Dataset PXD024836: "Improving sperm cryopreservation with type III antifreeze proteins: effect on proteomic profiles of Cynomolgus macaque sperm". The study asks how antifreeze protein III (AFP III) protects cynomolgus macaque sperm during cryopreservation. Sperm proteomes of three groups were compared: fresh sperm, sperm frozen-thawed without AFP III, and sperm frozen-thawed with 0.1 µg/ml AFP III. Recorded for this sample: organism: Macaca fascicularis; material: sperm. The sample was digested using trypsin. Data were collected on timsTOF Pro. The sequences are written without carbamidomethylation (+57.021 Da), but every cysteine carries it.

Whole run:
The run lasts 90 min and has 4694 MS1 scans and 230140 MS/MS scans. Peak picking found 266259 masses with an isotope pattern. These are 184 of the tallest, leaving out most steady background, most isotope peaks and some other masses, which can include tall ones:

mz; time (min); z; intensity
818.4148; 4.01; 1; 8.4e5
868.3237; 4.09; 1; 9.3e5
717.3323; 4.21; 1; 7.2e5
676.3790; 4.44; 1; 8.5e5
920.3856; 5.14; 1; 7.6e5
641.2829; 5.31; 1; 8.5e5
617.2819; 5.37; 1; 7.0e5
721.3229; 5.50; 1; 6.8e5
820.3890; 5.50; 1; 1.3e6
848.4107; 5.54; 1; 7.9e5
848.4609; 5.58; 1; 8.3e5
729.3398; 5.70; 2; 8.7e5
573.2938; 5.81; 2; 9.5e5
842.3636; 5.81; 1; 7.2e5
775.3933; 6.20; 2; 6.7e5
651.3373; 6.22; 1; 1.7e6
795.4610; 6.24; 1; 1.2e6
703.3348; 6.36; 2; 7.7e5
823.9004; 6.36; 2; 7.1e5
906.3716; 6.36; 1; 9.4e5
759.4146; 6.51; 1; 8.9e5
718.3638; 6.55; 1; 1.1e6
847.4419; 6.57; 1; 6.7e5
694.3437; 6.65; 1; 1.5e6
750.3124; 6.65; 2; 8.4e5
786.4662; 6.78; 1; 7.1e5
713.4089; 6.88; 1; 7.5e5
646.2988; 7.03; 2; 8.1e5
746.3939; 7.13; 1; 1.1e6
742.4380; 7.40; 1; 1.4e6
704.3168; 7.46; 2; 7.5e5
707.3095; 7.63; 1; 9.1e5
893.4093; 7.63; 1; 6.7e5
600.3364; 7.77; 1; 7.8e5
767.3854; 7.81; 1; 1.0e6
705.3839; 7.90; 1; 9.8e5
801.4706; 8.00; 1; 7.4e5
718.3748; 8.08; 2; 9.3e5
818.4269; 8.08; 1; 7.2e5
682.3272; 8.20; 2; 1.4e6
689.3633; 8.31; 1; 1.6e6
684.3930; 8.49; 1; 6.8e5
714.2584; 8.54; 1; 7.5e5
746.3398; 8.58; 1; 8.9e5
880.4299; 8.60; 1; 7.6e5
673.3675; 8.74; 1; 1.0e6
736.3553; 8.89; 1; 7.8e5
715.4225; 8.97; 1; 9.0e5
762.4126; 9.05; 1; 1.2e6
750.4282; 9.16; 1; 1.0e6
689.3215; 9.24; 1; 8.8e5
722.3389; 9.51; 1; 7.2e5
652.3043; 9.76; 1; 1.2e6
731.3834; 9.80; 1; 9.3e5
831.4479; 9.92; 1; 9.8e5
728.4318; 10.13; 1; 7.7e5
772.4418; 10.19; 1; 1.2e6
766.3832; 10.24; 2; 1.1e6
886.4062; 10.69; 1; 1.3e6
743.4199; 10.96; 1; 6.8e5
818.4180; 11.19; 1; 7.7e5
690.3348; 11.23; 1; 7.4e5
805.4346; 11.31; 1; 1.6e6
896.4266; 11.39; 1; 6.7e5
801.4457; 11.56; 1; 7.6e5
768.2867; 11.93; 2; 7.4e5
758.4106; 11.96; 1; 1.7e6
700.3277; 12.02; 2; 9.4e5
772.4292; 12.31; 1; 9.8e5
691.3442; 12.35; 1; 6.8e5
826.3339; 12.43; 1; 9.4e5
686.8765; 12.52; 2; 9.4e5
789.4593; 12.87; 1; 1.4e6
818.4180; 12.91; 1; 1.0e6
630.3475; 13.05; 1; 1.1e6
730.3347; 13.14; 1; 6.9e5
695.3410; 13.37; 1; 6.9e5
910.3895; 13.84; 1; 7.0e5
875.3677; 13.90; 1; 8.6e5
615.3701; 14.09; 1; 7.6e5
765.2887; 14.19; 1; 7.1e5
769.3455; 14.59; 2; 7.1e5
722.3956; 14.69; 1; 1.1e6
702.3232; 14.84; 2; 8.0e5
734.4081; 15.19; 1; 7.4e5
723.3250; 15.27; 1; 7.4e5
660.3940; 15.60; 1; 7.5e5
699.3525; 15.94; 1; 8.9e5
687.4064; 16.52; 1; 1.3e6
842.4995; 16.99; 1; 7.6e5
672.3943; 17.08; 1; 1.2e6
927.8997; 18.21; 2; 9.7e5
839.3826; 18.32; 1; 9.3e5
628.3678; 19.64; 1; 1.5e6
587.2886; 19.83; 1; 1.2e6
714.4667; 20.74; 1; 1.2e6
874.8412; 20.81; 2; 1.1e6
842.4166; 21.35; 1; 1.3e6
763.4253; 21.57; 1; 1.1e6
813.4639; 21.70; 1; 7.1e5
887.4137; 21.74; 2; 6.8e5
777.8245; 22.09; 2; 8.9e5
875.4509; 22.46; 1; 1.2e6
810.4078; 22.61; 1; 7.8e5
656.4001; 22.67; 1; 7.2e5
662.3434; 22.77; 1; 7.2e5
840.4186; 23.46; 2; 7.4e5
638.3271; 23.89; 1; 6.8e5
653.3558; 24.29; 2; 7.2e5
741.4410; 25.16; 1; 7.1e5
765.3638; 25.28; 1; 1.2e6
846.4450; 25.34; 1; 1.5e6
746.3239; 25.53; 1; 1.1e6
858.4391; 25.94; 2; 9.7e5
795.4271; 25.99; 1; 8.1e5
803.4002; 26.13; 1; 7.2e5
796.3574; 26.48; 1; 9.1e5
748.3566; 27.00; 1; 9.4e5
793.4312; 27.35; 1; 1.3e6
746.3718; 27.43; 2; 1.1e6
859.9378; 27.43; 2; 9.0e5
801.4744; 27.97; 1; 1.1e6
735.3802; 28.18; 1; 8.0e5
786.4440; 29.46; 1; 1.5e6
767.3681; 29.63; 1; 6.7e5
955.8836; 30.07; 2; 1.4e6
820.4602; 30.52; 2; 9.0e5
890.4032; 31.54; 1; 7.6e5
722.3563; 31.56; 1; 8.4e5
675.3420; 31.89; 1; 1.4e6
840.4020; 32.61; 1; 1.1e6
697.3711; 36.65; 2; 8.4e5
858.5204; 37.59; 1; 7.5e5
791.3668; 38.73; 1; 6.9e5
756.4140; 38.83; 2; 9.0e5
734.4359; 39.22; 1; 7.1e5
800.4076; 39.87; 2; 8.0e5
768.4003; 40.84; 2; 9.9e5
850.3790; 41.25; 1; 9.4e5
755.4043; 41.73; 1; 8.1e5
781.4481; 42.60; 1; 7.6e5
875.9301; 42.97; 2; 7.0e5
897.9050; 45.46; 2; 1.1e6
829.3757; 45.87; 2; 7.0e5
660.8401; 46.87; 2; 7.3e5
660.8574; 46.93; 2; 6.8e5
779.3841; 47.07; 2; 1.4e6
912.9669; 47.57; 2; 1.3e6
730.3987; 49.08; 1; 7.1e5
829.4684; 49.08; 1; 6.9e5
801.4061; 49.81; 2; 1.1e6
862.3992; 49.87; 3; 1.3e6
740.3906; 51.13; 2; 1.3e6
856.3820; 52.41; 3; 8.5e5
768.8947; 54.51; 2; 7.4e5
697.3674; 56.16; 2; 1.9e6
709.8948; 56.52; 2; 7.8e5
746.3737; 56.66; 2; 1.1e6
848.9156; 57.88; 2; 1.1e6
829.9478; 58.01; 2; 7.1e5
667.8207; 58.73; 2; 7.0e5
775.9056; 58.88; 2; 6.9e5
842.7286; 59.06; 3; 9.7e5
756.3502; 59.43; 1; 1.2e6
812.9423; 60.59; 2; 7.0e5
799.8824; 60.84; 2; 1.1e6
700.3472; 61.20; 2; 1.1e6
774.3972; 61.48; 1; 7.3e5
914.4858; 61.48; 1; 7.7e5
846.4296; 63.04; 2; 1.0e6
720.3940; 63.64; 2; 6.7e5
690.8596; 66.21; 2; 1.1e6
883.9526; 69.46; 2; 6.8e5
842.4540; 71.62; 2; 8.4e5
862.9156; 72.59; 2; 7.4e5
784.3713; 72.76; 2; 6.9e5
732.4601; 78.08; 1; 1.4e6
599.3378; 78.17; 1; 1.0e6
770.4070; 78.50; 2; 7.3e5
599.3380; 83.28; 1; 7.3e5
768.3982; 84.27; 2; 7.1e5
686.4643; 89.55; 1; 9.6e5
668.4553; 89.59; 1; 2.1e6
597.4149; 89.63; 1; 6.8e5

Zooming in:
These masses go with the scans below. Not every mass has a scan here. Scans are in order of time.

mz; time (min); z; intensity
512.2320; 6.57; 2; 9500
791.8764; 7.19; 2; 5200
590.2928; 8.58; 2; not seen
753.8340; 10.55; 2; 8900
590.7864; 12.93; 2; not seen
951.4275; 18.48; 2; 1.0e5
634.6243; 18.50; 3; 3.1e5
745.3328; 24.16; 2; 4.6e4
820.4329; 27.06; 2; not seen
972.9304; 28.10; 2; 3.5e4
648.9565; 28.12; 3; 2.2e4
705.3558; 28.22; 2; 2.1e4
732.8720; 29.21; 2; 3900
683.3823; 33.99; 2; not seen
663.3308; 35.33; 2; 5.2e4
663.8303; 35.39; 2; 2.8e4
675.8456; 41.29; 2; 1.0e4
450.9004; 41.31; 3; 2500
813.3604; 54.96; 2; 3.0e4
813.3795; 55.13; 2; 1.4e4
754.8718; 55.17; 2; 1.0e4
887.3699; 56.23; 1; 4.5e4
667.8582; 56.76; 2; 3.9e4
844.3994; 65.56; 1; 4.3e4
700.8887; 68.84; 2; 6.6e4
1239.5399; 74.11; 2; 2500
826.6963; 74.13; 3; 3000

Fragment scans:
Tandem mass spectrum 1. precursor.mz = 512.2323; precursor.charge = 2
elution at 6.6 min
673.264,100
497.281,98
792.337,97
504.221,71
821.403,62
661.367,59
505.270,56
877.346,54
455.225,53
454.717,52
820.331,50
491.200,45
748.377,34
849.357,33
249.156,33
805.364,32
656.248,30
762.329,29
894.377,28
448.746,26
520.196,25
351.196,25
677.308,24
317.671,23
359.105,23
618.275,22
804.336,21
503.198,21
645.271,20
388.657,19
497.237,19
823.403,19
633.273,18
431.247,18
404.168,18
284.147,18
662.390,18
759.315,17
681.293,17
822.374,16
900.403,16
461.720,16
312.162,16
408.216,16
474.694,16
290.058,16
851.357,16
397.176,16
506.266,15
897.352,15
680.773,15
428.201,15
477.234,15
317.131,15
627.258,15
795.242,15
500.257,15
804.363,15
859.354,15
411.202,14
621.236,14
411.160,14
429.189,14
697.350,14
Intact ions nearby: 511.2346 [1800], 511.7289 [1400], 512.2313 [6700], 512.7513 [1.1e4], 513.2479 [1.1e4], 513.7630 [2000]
Shortlist:
* DSCRPGFGK (99%)
Interpreted peaks:
- y3, 351.196
- y4, 408.216
- y5, 505.270
- y6, 661.367
- y7, 821.403
- y7^2+, 411.202
- y8^2+, 454.717
- b6, 673.264
- b7, 820.331
- b8, 877.346
- y7-NH3, 804.363
- a6, 645.271
- a7, 792.337
- a8, 849.357
- SCR internal, 404.168

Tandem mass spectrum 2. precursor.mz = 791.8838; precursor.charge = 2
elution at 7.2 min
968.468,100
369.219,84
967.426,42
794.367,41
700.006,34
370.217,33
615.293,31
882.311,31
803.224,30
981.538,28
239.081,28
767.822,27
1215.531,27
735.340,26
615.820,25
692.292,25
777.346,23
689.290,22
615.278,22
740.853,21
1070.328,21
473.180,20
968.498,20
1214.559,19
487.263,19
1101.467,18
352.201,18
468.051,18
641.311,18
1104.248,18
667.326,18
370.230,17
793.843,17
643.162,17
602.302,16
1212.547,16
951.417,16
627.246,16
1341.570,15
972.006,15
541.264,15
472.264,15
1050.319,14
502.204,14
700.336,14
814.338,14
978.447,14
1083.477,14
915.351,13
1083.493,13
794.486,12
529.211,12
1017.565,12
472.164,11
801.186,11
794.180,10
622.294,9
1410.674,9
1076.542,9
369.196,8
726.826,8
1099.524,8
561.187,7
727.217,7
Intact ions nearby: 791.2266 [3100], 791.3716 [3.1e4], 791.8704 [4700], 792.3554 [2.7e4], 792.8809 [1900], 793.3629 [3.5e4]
Shortlist:
* LKEEDPATGTGDPPR (99%)
Interpreted peaks:
- y3, 369.219
- y5, 541.264
- y10, 968.468
- y11, 1083.493
- y12, 1212.547
- y13, 1341.570
- y14^2+, 735.340
- b5, 615.293
- b11, 1099.524
- b12, 1214.559
- y3-NH3, 352.201
- y14-NH3^2+, 726.826

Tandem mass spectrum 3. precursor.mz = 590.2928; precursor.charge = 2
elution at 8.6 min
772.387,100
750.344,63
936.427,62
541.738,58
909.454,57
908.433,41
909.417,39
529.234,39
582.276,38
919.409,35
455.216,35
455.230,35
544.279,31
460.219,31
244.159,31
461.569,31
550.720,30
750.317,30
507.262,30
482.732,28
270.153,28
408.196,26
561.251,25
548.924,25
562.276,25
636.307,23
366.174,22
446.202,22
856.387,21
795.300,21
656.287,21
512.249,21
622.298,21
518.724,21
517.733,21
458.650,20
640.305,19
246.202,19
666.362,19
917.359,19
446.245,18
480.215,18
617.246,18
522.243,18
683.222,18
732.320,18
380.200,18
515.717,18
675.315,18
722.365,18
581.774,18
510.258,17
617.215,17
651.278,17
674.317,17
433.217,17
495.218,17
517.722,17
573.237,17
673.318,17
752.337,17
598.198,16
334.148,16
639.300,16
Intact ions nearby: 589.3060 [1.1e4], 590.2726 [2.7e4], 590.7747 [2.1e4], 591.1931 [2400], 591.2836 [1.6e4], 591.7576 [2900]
Shortlist:
* GVNHVEGGWPK (99%)
Interpreted peaks:
- y2, 244.159
- y5, 544.279
- y6, 673.318
- y7, 772.387
- y8, 909.454
- y8^2+, 455.230
- y9^2+, 512.249
- b4, 408.196
- b5, 507.262
- b6, 636.307
- b8, 750.344
- b9, 936.427
- y6-NH3, 656.287
- b7-H2O, 675.315
- b9-NH3, 919.409
- a4, 380.200
- a9, 908.433
- precursor-NH3^2+, 581.774
- HVE internal, 366.174
- NHVE internal, 480.215

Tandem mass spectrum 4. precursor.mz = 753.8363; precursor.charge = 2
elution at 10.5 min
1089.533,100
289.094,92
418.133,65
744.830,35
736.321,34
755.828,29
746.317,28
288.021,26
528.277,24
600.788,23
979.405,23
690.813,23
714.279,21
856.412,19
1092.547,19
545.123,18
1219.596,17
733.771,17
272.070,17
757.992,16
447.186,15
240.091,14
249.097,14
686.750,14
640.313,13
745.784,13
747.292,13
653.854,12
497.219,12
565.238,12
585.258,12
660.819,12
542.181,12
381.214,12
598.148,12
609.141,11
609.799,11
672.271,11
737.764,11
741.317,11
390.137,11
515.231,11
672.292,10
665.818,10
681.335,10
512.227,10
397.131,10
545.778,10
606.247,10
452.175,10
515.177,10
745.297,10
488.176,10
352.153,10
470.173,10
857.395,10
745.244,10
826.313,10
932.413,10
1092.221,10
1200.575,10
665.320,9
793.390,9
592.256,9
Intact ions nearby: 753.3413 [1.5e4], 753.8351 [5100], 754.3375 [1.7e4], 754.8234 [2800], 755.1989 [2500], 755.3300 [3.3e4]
Shortlist:
* CQEPAQQHFFSK (90%)
Interpreted peaks:
- y3, 381.214
- y4, 528.277
- y6, 793.390
- y9, 1089.533
- y10^2+, 609.799
- b2, 289.094
- b3, 418.133
- b4, 515.177
- b6, 714.279
- b8, 979.405
- y10-H2O, 1200.575
- y10-H2O^2+, 600.788
- y11-NH3^2+, 665.320
- b2-NH3, 272.070
- b11-NH3^2+, 672.271
- a3, 390.137
- precursor-H2O^2+, 744.830
- y11-NH3^2+ 13C, 665.818

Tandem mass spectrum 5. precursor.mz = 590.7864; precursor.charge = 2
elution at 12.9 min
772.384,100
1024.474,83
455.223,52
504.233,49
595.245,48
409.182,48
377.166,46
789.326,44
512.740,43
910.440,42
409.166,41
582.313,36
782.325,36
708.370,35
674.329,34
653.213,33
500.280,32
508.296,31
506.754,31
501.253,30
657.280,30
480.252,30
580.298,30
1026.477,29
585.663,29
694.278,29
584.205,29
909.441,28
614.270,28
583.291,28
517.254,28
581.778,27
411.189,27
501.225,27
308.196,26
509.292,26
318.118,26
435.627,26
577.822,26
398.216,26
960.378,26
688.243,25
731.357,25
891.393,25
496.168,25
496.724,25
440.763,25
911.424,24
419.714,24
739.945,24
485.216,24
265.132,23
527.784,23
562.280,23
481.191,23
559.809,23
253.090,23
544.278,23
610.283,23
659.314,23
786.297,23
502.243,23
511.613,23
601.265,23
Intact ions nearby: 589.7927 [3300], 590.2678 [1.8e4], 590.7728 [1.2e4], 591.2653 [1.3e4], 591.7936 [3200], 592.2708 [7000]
Relative to scan 3, the neutral mass is about 0.99 Da heavier. Shared peaks include scan 3's y5, y7, y8 and y8^2+. Shifted by that mass, divided by the ion's charge: that scan's b4 to 409.182, y9^2+ to 512.740.
Shortlist:
* GVN(deam)HVEGGWPK (98%)
Interpreted peaks:
- y5, 544.278
- y7, 772.384
- y8, 909.441
- y8^2+, 455.223
- y9, 1024.474
- y9^2+, 512.740
- y10^2+, 562.280
- b4, 409.182
- y9-NH3^2+, 504.233
- precursor-H2O^2+, 581.778

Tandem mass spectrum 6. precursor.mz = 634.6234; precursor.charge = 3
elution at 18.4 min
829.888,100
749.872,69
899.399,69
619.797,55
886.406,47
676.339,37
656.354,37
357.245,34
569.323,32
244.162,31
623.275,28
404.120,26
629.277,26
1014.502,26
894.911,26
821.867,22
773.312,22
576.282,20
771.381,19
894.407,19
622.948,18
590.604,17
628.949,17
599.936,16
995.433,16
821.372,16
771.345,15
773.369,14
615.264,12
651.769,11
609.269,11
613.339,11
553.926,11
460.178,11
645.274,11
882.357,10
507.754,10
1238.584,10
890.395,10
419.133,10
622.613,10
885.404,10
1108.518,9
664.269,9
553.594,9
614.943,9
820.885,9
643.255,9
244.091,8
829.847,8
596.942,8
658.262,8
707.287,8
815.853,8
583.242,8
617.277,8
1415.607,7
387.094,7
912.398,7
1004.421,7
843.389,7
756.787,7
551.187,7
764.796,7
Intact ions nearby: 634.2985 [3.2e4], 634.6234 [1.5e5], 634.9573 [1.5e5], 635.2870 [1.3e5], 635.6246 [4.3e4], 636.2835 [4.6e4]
Shortlist:
* NECFLSHKDDSPDLPK (99%)
Interpreted peaks:
- y2, 244.162
- y3, 357.245
- y5, 569.323
- y6, 656.354
- y7, 771.381
- y8, 886.406
- y9, 1014.502
- y9^2+, 507.754
- y10^2+, 576.282
- y11, 1238.584
- y11^2+, 619.797
- y12^2+, 676.339
- y13^2+, 749.872
- y14^2+, 829.888
- y14^3+, 553.594
- y15^2+, 894.407
- b2, 244.091
- b3, 404.120
- b4, 551.187
- b5, 664.269
- b13^2+, 773.312
- b14^2+, 829.847
- y14-H2O^2+, 820.885
- y14-NH3^2+, 821.372
- y15-H2O^2+, 885.404
- b3-NH3, 387.094
- b11-H2O^2+, 658.262
- b12-NH3^2+, 707.287
- b13-NH3^2+, 764.796
- precursor-NH3^3+, 628.949
- y14^3+ 13C, 553.926
- y14-NH3^2+ 13C, 821.867
- y15^2+ 13C, 894.911

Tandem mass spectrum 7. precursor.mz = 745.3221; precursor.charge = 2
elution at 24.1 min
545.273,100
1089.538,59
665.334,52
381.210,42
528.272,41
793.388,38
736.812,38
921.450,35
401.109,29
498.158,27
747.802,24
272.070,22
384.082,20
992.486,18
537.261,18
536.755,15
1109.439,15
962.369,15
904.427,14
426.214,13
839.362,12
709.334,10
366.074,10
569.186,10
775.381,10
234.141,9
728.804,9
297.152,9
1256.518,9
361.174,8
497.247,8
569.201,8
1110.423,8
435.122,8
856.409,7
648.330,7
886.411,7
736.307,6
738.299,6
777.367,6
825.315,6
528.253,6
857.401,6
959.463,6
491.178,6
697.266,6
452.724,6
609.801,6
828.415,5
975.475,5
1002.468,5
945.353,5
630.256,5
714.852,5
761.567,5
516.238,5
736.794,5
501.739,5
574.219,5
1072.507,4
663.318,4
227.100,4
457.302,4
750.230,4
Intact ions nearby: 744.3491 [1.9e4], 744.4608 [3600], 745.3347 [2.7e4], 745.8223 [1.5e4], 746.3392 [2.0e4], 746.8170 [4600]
Against scan 4, the neutral mass is about 17.03 Da lighter. The peaks in common include that scan's y3, y4, y6, y9 and y10^2+. Moved by the same mass: scan 4's b2 to 272.070, b3 to 401.109, b4 to 498.158, b6 to 697.266, b8 to 962.369.
Shortlist:
* CQ(-nh3)EPAQQHFFSK (90%)
Interpreted peaks:
- y2, 234.141
- y3, 381.210
- y4, 528.272
- y5, 665.334
- y6, 793.388
- y7, 921.450
- y8, 992.486
- y9, 1089.538
- y9^2+, 545.273
- y10^2+, 609.801
- b2, 272.070
- b3, 401.109
- b4, 498.158
- b5, 569.201
- b6, 697.266
- b7, 825.315
- b8, 962.369
- b9, 1109.439
- b10, 1256.518
- y6-H2O, 775.381
- y7-NH3, 904.427
- y7-NH3^2+, 452.724
- y8-NH3, 975.475
- y9-NH3, 1072.507
- y9-NH3^2+, 536.755
- b3-NH3, 384.082
- b8-NH3, 945.353
- precursor-H2O^2+, 736.307
- precursor-NH3^2+, 736.812
- EP internal, 227.100
- PAQ internal, 297.152
- PAQQHF internal, 709.334
- y9-NH3^2+ 13C, 537.261

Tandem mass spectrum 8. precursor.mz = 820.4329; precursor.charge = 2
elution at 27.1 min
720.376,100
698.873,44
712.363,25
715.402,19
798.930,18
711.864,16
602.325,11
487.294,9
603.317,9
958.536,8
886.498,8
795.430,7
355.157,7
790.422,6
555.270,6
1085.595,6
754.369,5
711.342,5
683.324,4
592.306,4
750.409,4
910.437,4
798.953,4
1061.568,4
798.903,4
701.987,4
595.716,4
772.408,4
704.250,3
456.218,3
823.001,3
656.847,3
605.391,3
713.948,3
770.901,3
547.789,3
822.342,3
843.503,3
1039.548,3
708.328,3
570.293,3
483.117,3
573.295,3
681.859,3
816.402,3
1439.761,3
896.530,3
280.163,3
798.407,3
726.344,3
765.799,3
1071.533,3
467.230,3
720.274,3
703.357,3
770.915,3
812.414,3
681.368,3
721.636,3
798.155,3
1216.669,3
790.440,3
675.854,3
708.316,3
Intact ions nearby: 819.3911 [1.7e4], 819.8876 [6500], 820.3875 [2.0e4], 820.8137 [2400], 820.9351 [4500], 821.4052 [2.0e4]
Shortlist:
* VTPQEQAK(carb)LDAQLR (90%)
Interpreted peaks:
- y4, 487.294
- y5, 602.325
- y6, 715.402
- y7, 886.498
- y9, 1085.595
- y12, 1439.761
- y12^2+, 720.376
- y13^2+, 770.901
- b5, 555.270
- b6, 683.324
- b7, 754.369
- y12-NH3^2+, 711.864
- b3-H2O, 280.163
- PQE internal, 355.157
- y12-NH3^2+ 13C, 712.363

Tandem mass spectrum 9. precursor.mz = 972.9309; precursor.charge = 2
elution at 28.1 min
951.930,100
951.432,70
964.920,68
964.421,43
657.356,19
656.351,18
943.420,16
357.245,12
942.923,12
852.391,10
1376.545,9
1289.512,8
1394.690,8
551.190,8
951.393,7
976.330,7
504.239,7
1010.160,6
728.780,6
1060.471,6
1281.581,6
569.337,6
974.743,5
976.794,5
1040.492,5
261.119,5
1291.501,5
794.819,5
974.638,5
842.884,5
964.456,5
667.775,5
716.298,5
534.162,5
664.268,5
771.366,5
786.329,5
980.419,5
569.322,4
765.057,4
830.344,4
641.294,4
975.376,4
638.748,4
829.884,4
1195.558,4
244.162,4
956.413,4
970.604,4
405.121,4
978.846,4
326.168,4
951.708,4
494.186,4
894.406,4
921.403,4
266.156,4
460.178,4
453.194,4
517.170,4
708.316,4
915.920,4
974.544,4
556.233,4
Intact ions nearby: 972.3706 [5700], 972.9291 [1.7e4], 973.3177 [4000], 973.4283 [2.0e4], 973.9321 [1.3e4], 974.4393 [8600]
Shortlist:
* NECFLSHK(carb)DDSPDLPK (30%)
Interpreted peaks:
- y2, 244.162
- y3, 357.245
- y5, 569.322
- y6, 656.351
- y7, 771.366
- y11, 1281.581
- y11^2+, 641.294
- y12, 1394.690
- y15^2+, 915.920
- b4, 551.190
- b5, 664.268
- b10, 1289.512
- b11, 1376.545
- b13^2+, 794.819
- y9-NH3, 1040.492
- y14-NH3^2+, 842.884
- b4-NH3, 534.162
- b12-NH3^2+, 728.780
- precursor-NH3^2+, 964.421
- PDL internal, 326.168
- precursor-NH3^2+ 13C, 964.920

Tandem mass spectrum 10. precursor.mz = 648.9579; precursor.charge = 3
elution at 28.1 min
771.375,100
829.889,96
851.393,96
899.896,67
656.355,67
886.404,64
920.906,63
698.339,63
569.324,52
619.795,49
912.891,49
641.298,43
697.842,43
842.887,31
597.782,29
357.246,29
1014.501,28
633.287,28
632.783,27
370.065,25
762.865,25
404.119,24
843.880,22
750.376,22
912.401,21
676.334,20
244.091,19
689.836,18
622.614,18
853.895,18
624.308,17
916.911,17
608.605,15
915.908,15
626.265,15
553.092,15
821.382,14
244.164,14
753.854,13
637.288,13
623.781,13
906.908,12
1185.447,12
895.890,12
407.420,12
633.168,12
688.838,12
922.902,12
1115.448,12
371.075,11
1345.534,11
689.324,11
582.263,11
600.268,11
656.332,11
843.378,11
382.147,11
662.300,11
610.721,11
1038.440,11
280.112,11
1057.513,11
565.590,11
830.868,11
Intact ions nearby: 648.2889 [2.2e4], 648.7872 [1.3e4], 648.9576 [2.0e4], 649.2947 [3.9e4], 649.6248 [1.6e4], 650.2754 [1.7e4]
Relative to scan 6, this peptide measures about 43.00 Da heavier. Shared peaks include that scan's b2, b3, y2, y3, y5, y6, y7 and y8. Shifted by that mass, divided by the ion's charge: scan 6's y9 to 1057.513, y10^2+ to 597.782, y11^2+ to 641.298, y12^2+ to 697.842, y14^2+ to 851.393.
Shortlist:
* NECFLSHK(carb)DDSPDLPK (85%)
Interpreted peaks:
- y2, 244.164
- y3, 357.246
- y5, 569.324
- y6, 656.355
- y7, 771.375
- y8, 886.404
- y9, 1057.513
- y10^2+, 597.782
- y11^2+, 641.298
- y12^2+, 697.842
- y14^2+, 851.393
- y15^2+, 915.908
- b2, 244.091
- b3, 404.119
- b15^2+, 899.896
- y11-NH3^2+, 632.783
- y12-H2O^2+, 688.838
- y12-NH3^2+, 689.324
- y13-NH3^2+, 762.865
- y14-NH3^2+, 842.887
- y15-H2O^2+, 906.908
- y11-NH3^2+ 13C, 633.287
- y12^2+ 13C, 698.339

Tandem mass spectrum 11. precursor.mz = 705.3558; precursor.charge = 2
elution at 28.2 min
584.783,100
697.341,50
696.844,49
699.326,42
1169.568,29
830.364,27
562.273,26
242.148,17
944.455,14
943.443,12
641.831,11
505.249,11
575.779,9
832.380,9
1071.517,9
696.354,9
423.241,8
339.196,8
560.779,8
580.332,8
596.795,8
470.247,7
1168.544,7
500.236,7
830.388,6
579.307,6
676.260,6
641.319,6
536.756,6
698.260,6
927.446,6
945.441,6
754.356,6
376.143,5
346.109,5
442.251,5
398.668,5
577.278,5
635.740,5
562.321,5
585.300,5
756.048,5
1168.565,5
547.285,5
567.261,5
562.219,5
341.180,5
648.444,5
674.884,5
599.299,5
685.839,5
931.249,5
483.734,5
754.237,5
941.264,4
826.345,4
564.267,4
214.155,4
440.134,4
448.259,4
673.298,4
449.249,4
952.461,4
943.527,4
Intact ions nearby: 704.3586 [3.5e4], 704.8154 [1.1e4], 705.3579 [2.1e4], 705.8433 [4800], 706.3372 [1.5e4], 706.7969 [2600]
Shortlist:
* QLPQIMHGCGIR (99%)
Interpreted peaks:
- y4, 505.249
- y5, 562.273
- y6, 699.326
- y7, 830.364
- y8, 943.443
- y9, 1071.517
- y10, 1168.565
- y10^2+, 584.783
- y11^2+, 641.319
- b2, 242.148
- b3, 339.196
- b5, 580.332
- b4-H2O, 449.249
- b5-H2O, 562.321
- a2, 214.155
- precursor-H2O^2+, 696.354
- precursor-NH3^2+, 696.844
- precursor-NH3^2+ 13C, 697.341
- y8 13C, 944.455

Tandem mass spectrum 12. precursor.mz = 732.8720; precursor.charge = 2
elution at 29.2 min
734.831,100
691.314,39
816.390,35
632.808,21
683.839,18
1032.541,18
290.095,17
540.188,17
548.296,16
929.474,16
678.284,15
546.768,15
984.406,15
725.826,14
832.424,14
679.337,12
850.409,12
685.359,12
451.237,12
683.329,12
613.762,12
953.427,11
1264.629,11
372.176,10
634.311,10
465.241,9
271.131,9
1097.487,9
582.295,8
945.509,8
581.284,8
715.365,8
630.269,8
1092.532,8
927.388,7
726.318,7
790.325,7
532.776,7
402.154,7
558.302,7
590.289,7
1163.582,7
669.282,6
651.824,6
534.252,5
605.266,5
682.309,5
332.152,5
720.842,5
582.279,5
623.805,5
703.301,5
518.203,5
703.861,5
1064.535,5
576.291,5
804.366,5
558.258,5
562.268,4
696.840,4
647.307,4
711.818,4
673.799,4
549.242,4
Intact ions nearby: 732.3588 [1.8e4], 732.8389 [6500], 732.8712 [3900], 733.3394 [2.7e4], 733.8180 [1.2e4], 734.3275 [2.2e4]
Shortlist:
* VTTMSLFHSNLSK (90%)
Interpreted peaks:
- y5, 548.296
- y6, 685.359
- y7, 832.424
- y8, 945.509
- y9, 1032.541
- y10, 1163.582
- y10^2+, 582.295
- y11, 1264.629

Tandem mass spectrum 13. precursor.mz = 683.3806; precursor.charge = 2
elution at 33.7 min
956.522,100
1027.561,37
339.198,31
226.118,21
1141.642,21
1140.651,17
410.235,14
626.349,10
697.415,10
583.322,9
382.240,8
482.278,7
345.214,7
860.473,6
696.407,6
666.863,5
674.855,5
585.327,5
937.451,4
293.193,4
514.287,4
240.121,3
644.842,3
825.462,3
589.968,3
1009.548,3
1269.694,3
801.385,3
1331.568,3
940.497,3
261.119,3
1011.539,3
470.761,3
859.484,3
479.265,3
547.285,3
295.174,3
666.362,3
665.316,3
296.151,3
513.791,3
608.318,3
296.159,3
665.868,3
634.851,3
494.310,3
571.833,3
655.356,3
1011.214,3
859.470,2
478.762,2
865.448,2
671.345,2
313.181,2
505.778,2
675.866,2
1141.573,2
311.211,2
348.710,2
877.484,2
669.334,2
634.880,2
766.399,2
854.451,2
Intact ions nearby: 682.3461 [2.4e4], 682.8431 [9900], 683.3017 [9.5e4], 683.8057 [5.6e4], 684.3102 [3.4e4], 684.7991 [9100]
Shortlist:
* PQIAPYLTHGIR (95%)
Interpreted peaks:
- y3, 345.214
- y4, 482.278
- y5, 583.322
- y6, 696.407
- y6^2+, 348.710
- y7, 859.484
- y8, 956.522
- y8^2+, 478.762
- y9, 1027.561
- y9^2+, 514.287
- y10, 1140.651
- y11^2+, 634.851
- b2, 226.118
- b3, 339.198
- b4, 410.235
- y9-H2O, 1009.548
- y9-NH3^2+, 505.778
- y11-NH3^2+, 626.349
- b7-NH3, 766.399
- a3, 311.211
- a4, 382.240
- precursor-NH3^2+, 674.855
- PY internal, 261.119

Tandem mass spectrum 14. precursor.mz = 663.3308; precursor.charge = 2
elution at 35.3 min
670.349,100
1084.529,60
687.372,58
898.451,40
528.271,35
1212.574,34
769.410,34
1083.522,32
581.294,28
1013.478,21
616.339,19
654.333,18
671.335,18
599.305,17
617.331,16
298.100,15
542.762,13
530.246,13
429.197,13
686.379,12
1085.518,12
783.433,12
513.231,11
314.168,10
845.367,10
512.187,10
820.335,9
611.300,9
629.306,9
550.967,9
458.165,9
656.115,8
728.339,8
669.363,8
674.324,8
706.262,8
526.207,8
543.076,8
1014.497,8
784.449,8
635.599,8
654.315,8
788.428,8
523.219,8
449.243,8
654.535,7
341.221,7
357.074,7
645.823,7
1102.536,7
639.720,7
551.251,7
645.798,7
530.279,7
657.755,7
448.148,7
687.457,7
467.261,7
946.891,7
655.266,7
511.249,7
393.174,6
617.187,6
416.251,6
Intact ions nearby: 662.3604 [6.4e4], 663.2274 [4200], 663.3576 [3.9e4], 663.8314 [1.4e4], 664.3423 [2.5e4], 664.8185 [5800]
Shortlist:
* LEADE(-h2o)VAAQLER (25%)
* LEAD(-h2o)EVAAQLER (10%)
Too few site-determining ions to place the modification firmly.
Interpreted peaks (first sequence):
- y5, 616.339
- y6, 687.372
- y8^2+, 449.243
- y10, 1083.522
- y11, 1212.574
- b3, 314.168
- b4, 429.197
- y4-NH3, 528.271
- y5-NH3, 599.305
- y6-H2O, 669.363
- y6-NH3, 670.349
- y7-NH3, 769.410
- precursor-H2O^2+, 654.333
- ADE(-h2o) internal, 298.100

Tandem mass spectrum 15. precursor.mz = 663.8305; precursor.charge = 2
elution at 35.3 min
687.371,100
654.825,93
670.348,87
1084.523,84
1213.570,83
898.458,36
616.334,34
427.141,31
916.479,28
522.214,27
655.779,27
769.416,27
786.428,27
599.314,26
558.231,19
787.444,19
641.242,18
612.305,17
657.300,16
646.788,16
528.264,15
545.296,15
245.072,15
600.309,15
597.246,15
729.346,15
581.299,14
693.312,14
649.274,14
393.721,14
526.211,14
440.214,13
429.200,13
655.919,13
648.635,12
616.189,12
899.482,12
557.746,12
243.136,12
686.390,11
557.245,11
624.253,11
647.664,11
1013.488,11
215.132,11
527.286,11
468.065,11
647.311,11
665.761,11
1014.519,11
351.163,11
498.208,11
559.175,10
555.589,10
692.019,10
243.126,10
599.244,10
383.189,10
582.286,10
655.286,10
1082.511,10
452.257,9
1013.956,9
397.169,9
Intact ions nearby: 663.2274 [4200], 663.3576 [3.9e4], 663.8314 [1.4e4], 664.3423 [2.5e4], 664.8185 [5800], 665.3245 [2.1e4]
Shortlist: none found

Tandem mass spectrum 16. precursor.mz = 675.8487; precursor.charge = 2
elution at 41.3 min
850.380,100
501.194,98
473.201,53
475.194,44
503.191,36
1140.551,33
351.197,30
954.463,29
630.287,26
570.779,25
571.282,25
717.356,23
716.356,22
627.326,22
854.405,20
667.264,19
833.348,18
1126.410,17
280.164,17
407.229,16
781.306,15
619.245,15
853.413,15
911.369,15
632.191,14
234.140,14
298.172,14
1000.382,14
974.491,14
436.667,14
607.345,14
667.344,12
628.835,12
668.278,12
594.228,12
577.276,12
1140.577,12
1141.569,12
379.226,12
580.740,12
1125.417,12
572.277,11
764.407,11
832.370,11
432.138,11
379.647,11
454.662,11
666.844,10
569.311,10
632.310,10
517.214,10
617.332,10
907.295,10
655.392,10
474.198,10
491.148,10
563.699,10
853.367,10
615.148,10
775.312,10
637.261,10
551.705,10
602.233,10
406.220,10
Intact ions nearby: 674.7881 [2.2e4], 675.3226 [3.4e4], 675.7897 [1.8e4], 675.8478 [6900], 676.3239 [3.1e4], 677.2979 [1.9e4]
Shortlist:
* PLSVTHFYSATK (99%)
Interpreted peaks:
- y6, 716.356
- y7, 853.413
- y8, 954.463
- y10, 1140.551
- y10^2+, 570.779
- y11^2+, 627.326
- b3, 298.172
- b3-H2O, 280.164
- b4-H2O, 379.226
- b6-H2O, 617.332
- b7-H2O, 764.407
- precursor-H2O^2+, 666.844
- precursor-NH3^2+, 667.344
- y10^2+ 13C, 571.282

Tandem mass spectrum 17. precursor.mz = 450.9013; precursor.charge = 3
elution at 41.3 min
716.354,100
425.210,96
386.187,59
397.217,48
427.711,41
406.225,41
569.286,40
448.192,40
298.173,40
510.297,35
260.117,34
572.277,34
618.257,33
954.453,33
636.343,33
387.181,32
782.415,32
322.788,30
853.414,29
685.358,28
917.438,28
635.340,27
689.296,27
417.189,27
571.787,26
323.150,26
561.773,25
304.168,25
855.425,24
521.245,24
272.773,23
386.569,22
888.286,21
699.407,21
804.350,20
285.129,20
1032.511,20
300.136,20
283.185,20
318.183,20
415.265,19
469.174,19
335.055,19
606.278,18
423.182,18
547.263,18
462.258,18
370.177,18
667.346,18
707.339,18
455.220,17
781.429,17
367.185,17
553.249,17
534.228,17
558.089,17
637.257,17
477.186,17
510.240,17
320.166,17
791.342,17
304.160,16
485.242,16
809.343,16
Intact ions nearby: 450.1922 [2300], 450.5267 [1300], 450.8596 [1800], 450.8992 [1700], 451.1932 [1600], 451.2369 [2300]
The same neutral mass as scan 16, at another charge and at about the same time. Recurring here: that scan's b3, y6, y7 and y8.
Shortlist:
* PLSVTHFYSATK (99%)
Interpreted peaks:
- y4, 406.225
- y5, 569.286
- y6, 716.354
- y7, 853.414
- y8, 954.453
- b3, 298.173
- b6, 635.340
- b6^2+, 318.183
- b7, 782.415
- b9, 1032.511
- y10-H2O^2+, 561.773
- YSAT internal, 423.182
- SVTH internal, 425.210
- HFY internal, 448.192

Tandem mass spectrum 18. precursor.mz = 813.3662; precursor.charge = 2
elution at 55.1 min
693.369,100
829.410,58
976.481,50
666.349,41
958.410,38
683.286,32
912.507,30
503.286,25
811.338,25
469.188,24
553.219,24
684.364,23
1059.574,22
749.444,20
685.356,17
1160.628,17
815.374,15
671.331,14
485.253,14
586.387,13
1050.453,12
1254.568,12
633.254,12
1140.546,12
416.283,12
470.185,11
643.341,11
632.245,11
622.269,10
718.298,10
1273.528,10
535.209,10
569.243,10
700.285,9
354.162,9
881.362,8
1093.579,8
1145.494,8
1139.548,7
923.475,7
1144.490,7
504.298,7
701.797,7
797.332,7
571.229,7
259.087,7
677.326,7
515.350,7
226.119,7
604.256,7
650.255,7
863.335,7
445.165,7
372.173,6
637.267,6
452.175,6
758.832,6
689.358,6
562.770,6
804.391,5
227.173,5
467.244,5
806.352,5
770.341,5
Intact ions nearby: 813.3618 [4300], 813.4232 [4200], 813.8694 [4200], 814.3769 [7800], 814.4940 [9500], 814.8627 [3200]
Shortlist:
* ELEDYFYYSQLR (90%)
* ELEDYFYYSQIR (5%)
Mass alone cannot separate the I and L versions.
Interpreted peaks (first sequence):
- y4, 503.286
- y5, 666.349
- y6, 829.410
- y7, 976.481
- y8, 1139.548
- y9, 1254.568
- b3, 372.173
- b5, 650.255
- b6, 797.332
- b3-H2O, 354.162
- b4-H2O, 469.188
- b5-H2O, 632.245
- a5, 622.269

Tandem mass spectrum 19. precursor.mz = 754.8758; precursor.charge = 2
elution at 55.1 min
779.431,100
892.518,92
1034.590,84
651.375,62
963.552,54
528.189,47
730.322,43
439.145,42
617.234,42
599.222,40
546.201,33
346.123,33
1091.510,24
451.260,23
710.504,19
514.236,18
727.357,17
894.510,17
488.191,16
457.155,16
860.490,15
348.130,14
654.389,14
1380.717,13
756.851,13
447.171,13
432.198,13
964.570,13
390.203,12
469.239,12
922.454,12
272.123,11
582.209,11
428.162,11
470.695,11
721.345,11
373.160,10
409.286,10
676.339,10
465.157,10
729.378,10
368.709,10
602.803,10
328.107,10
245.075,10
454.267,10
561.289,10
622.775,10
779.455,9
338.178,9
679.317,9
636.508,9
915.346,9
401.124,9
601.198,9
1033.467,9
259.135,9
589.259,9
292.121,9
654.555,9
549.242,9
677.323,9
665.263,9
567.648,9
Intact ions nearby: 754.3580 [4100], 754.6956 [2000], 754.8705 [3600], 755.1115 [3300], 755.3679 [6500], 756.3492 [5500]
Shortlist:
* EDTEAAIQSILYR (99%)
Interpreted peaks:
- y2, 338.178
- y3, 451.260
- y5, 651.375
- y6, 779.431
- y7, 892.518
- y8, 963.552
- y9, 1034.590
- b2, 245.075
- b3, 346.123
- b5, 546.201
- b6, 617.234
- b7, 730.322
- b3-H2O, 328.107
- b4-H2O, 457.155
- b5-H2O, 528.189
- b6-H2O, 599.222
- EAA internal, 272.123

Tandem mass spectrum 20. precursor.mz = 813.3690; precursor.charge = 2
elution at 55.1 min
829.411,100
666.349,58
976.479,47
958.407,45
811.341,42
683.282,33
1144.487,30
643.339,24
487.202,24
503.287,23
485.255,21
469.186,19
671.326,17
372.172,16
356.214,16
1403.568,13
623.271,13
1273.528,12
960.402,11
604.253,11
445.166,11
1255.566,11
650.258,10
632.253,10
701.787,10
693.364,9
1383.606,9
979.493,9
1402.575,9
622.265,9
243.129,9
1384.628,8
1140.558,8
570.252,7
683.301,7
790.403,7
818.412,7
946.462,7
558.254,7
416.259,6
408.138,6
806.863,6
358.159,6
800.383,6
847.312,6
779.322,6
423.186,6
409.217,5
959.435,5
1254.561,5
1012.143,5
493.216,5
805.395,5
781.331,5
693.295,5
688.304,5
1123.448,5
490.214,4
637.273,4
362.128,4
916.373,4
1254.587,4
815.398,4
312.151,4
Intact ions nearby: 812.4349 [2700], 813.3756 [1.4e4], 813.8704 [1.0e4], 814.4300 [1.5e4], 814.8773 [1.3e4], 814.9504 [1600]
Same precursor as scan 18 and at about the same time. Recurring here: scan 18's b3, b5, y4, y5, y6, y7 and y9.
Shortlist:
* ELEDYFYYSQLR (90%)
* ELEDYFYYSQIR (5%)
Mass alone cannot separate the I and L versions.
Interpreted peaks (first sequence):
- y3, 416.259
- y4, 503.287
- y5, 666.349
- y6, 829.411
- y7, 976.479
- y9, 1254.561
- y10, 1383.606
- b2, 243.129
- b3, 372.172
- b4, 487.202
- b5, 650.258
- b7, 960.402
- b8, 1123.448
- y10-H2O^2+, 683.301
- b4-H2O, 469.186
- b5-H2O, 632.253
- b6-H2O, 779.322
- a5, 622.265
- LED internal, 358.159
- EDY internal, 408.138

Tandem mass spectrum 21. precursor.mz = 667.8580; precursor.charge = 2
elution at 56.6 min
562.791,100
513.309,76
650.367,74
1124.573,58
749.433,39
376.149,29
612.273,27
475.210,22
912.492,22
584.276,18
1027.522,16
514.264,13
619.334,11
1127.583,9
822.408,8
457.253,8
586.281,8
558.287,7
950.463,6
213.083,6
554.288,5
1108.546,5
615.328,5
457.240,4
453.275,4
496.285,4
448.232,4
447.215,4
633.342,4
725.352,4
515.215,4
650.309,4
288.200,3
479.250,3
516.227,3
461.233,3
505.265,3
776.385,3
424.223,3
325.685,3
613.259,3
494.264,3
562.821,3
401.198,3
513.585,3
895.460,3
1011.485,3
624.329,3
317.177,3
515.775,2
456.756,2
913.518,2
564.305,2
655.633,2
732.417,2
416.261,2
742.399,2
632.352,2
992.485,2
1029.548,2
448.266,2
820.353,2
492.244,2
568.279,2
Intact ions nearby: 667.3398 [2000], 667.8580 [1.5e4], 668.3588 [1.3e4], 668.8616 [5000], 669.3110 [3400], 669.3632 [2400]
Shortlist:
* PLPDYVHPQLR (99%)
Interpreted peaks:
- y2, 288.200
- y3, 416.261
- y4, 513.309
- y5, 650.367
- y5^2+, 325.685
- y6, 749.433
- y7, 912.492
- y7^2+, 456.756
- y8, 1027.522
- y8^2+, 514.264
- y9, 1124.573
- y9^2+, 562.791
- y10^2+, 619.334
- b5, 586.281
- b7, 822.408
- y4-NH3, 496.285
- y5-NH3, 633.342
- y5-NH3^2+, 317.177
- a5, 558.287
- PD internal, 213.083
- PDY internal, 376.149
- PDYVH internal, 612.273

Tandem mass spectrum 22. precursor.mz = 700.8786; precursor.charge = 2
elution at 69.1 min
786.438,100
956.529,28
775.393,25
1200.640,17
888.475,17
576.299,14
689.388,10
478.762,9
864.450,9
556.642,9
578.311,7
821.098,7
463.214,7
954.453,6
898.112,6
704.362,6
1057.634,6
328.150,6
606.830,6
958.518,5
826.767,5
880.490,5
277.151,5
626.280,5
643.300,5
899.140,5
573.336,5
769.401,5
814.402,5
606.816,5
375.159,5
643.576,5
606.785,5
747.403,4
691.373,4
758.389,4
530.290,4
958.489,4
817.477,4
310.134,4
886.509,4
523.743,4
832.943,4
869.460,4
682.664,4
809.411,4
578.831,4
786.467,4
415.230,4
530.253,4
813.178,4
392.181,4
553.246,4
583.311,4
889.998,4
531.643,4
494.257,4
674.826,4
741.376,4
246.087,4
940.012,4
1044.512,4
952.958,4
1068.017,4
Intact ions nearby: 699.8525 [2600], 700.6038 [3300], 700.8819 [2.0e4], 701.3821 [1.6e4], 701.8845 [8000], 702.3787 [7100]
Shortlist: no reliable match

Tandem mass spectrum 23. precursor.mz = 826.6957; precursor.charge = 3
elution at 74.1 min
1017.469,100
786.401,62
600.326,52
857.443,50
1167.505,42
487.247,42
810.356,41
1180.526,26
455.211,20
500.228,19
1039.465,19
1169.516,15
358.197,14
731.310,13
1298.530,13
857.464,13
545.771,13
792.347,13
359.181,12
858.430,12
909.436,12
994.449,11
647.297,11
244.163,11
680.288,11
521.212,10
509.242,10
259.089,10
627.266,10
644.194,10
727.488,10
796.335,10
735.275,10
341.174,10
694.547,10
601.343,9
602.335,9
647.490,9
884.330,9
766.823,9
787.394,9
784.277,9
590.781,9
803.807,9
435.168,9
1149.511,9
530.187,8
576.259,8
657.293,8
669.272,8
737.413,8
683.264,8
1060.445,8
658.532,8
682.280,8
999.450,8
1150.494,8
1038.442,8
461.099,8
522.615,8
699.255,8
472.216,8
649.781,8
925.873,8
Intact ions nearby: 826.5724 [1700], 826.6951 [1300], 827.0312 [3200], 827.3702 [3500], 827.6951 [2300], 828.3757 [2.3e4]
Shortlist:
* LSGTSSNYVEEMYCAWLENPK (99%)
Interpreted peaks:
- y2, 244.163
- y4, 487.247
- y5, 600.326
- y6, 786.401
- y7, 857.443
- y8, 1017.469
- y8^2+, 509.242
- y9, 1180.526
- y9^2+, 590.781
- y17^2+, 1060.445
- b7, 647.297
- b8, 810.356
- b9, 909.436
- b11, 1167.505
- b12, 1298.530
- y8-H2O, 999.450
- y8-H2O^2+, 500.228
- b4-H2O, 341.174
- b8-H2O, 792.347
- b11-H2O, 1149.511
- b11-NH3, 1150.494
- EE internal, 259.089

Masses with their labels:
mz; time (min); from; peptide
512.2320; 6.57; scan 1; DSCRPGFGK
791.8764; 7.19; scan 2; LKEEDPATGTGDPPR
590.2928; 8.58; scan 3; GVNHVEGGWPK
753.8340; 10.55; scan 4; CQEPAQQHFFSK
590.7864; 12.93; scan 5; GVN(deam)HVEGGWPK
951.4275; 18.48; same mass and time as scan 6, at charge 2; NECFLSHKDDSPDLPK
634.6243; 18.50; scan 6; NECFLSHKDDSPDLPK
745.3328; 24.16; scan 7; CQ(-nh3)EPAQQHFFSK
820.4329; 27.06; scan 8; VTPQEQAK(carb)LDAQLR
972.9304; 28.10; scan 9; NECFLSHK(carb)DDSPDLPK (only a guess)
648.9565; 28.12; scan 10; NECFLSHK(carb)DDSPDLPK
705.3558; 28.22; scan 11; QLPQIMHGCGIR
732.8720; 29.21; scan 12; VTTMSLFHSNLSK
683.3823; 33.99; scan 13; PQIAPYLTHGIR
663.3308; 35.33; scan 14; LEADE(-h2o)VAAQLER (only a guess)
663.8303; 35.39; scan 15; unassigned
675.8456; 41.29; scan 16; PLSVTHFYSATK
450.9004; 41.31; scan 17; PLSVTHFYSATK
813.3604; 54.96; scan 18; ELEDYFYYSQLR
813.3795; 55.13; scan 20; ELEDYFYYSQLR
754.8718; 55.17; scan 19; EDTEAAIQSILYR
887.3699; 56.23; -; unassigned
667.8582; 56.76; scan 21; PLPDYVHPQLR
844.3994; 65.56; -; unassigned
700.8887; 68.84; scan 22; unassigned
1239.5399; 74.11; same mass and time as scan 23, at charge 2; LSGTSSNYVEEMYCAWLENPK
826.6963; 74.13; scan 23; LSGTSSNYVEEMYCAWLENPK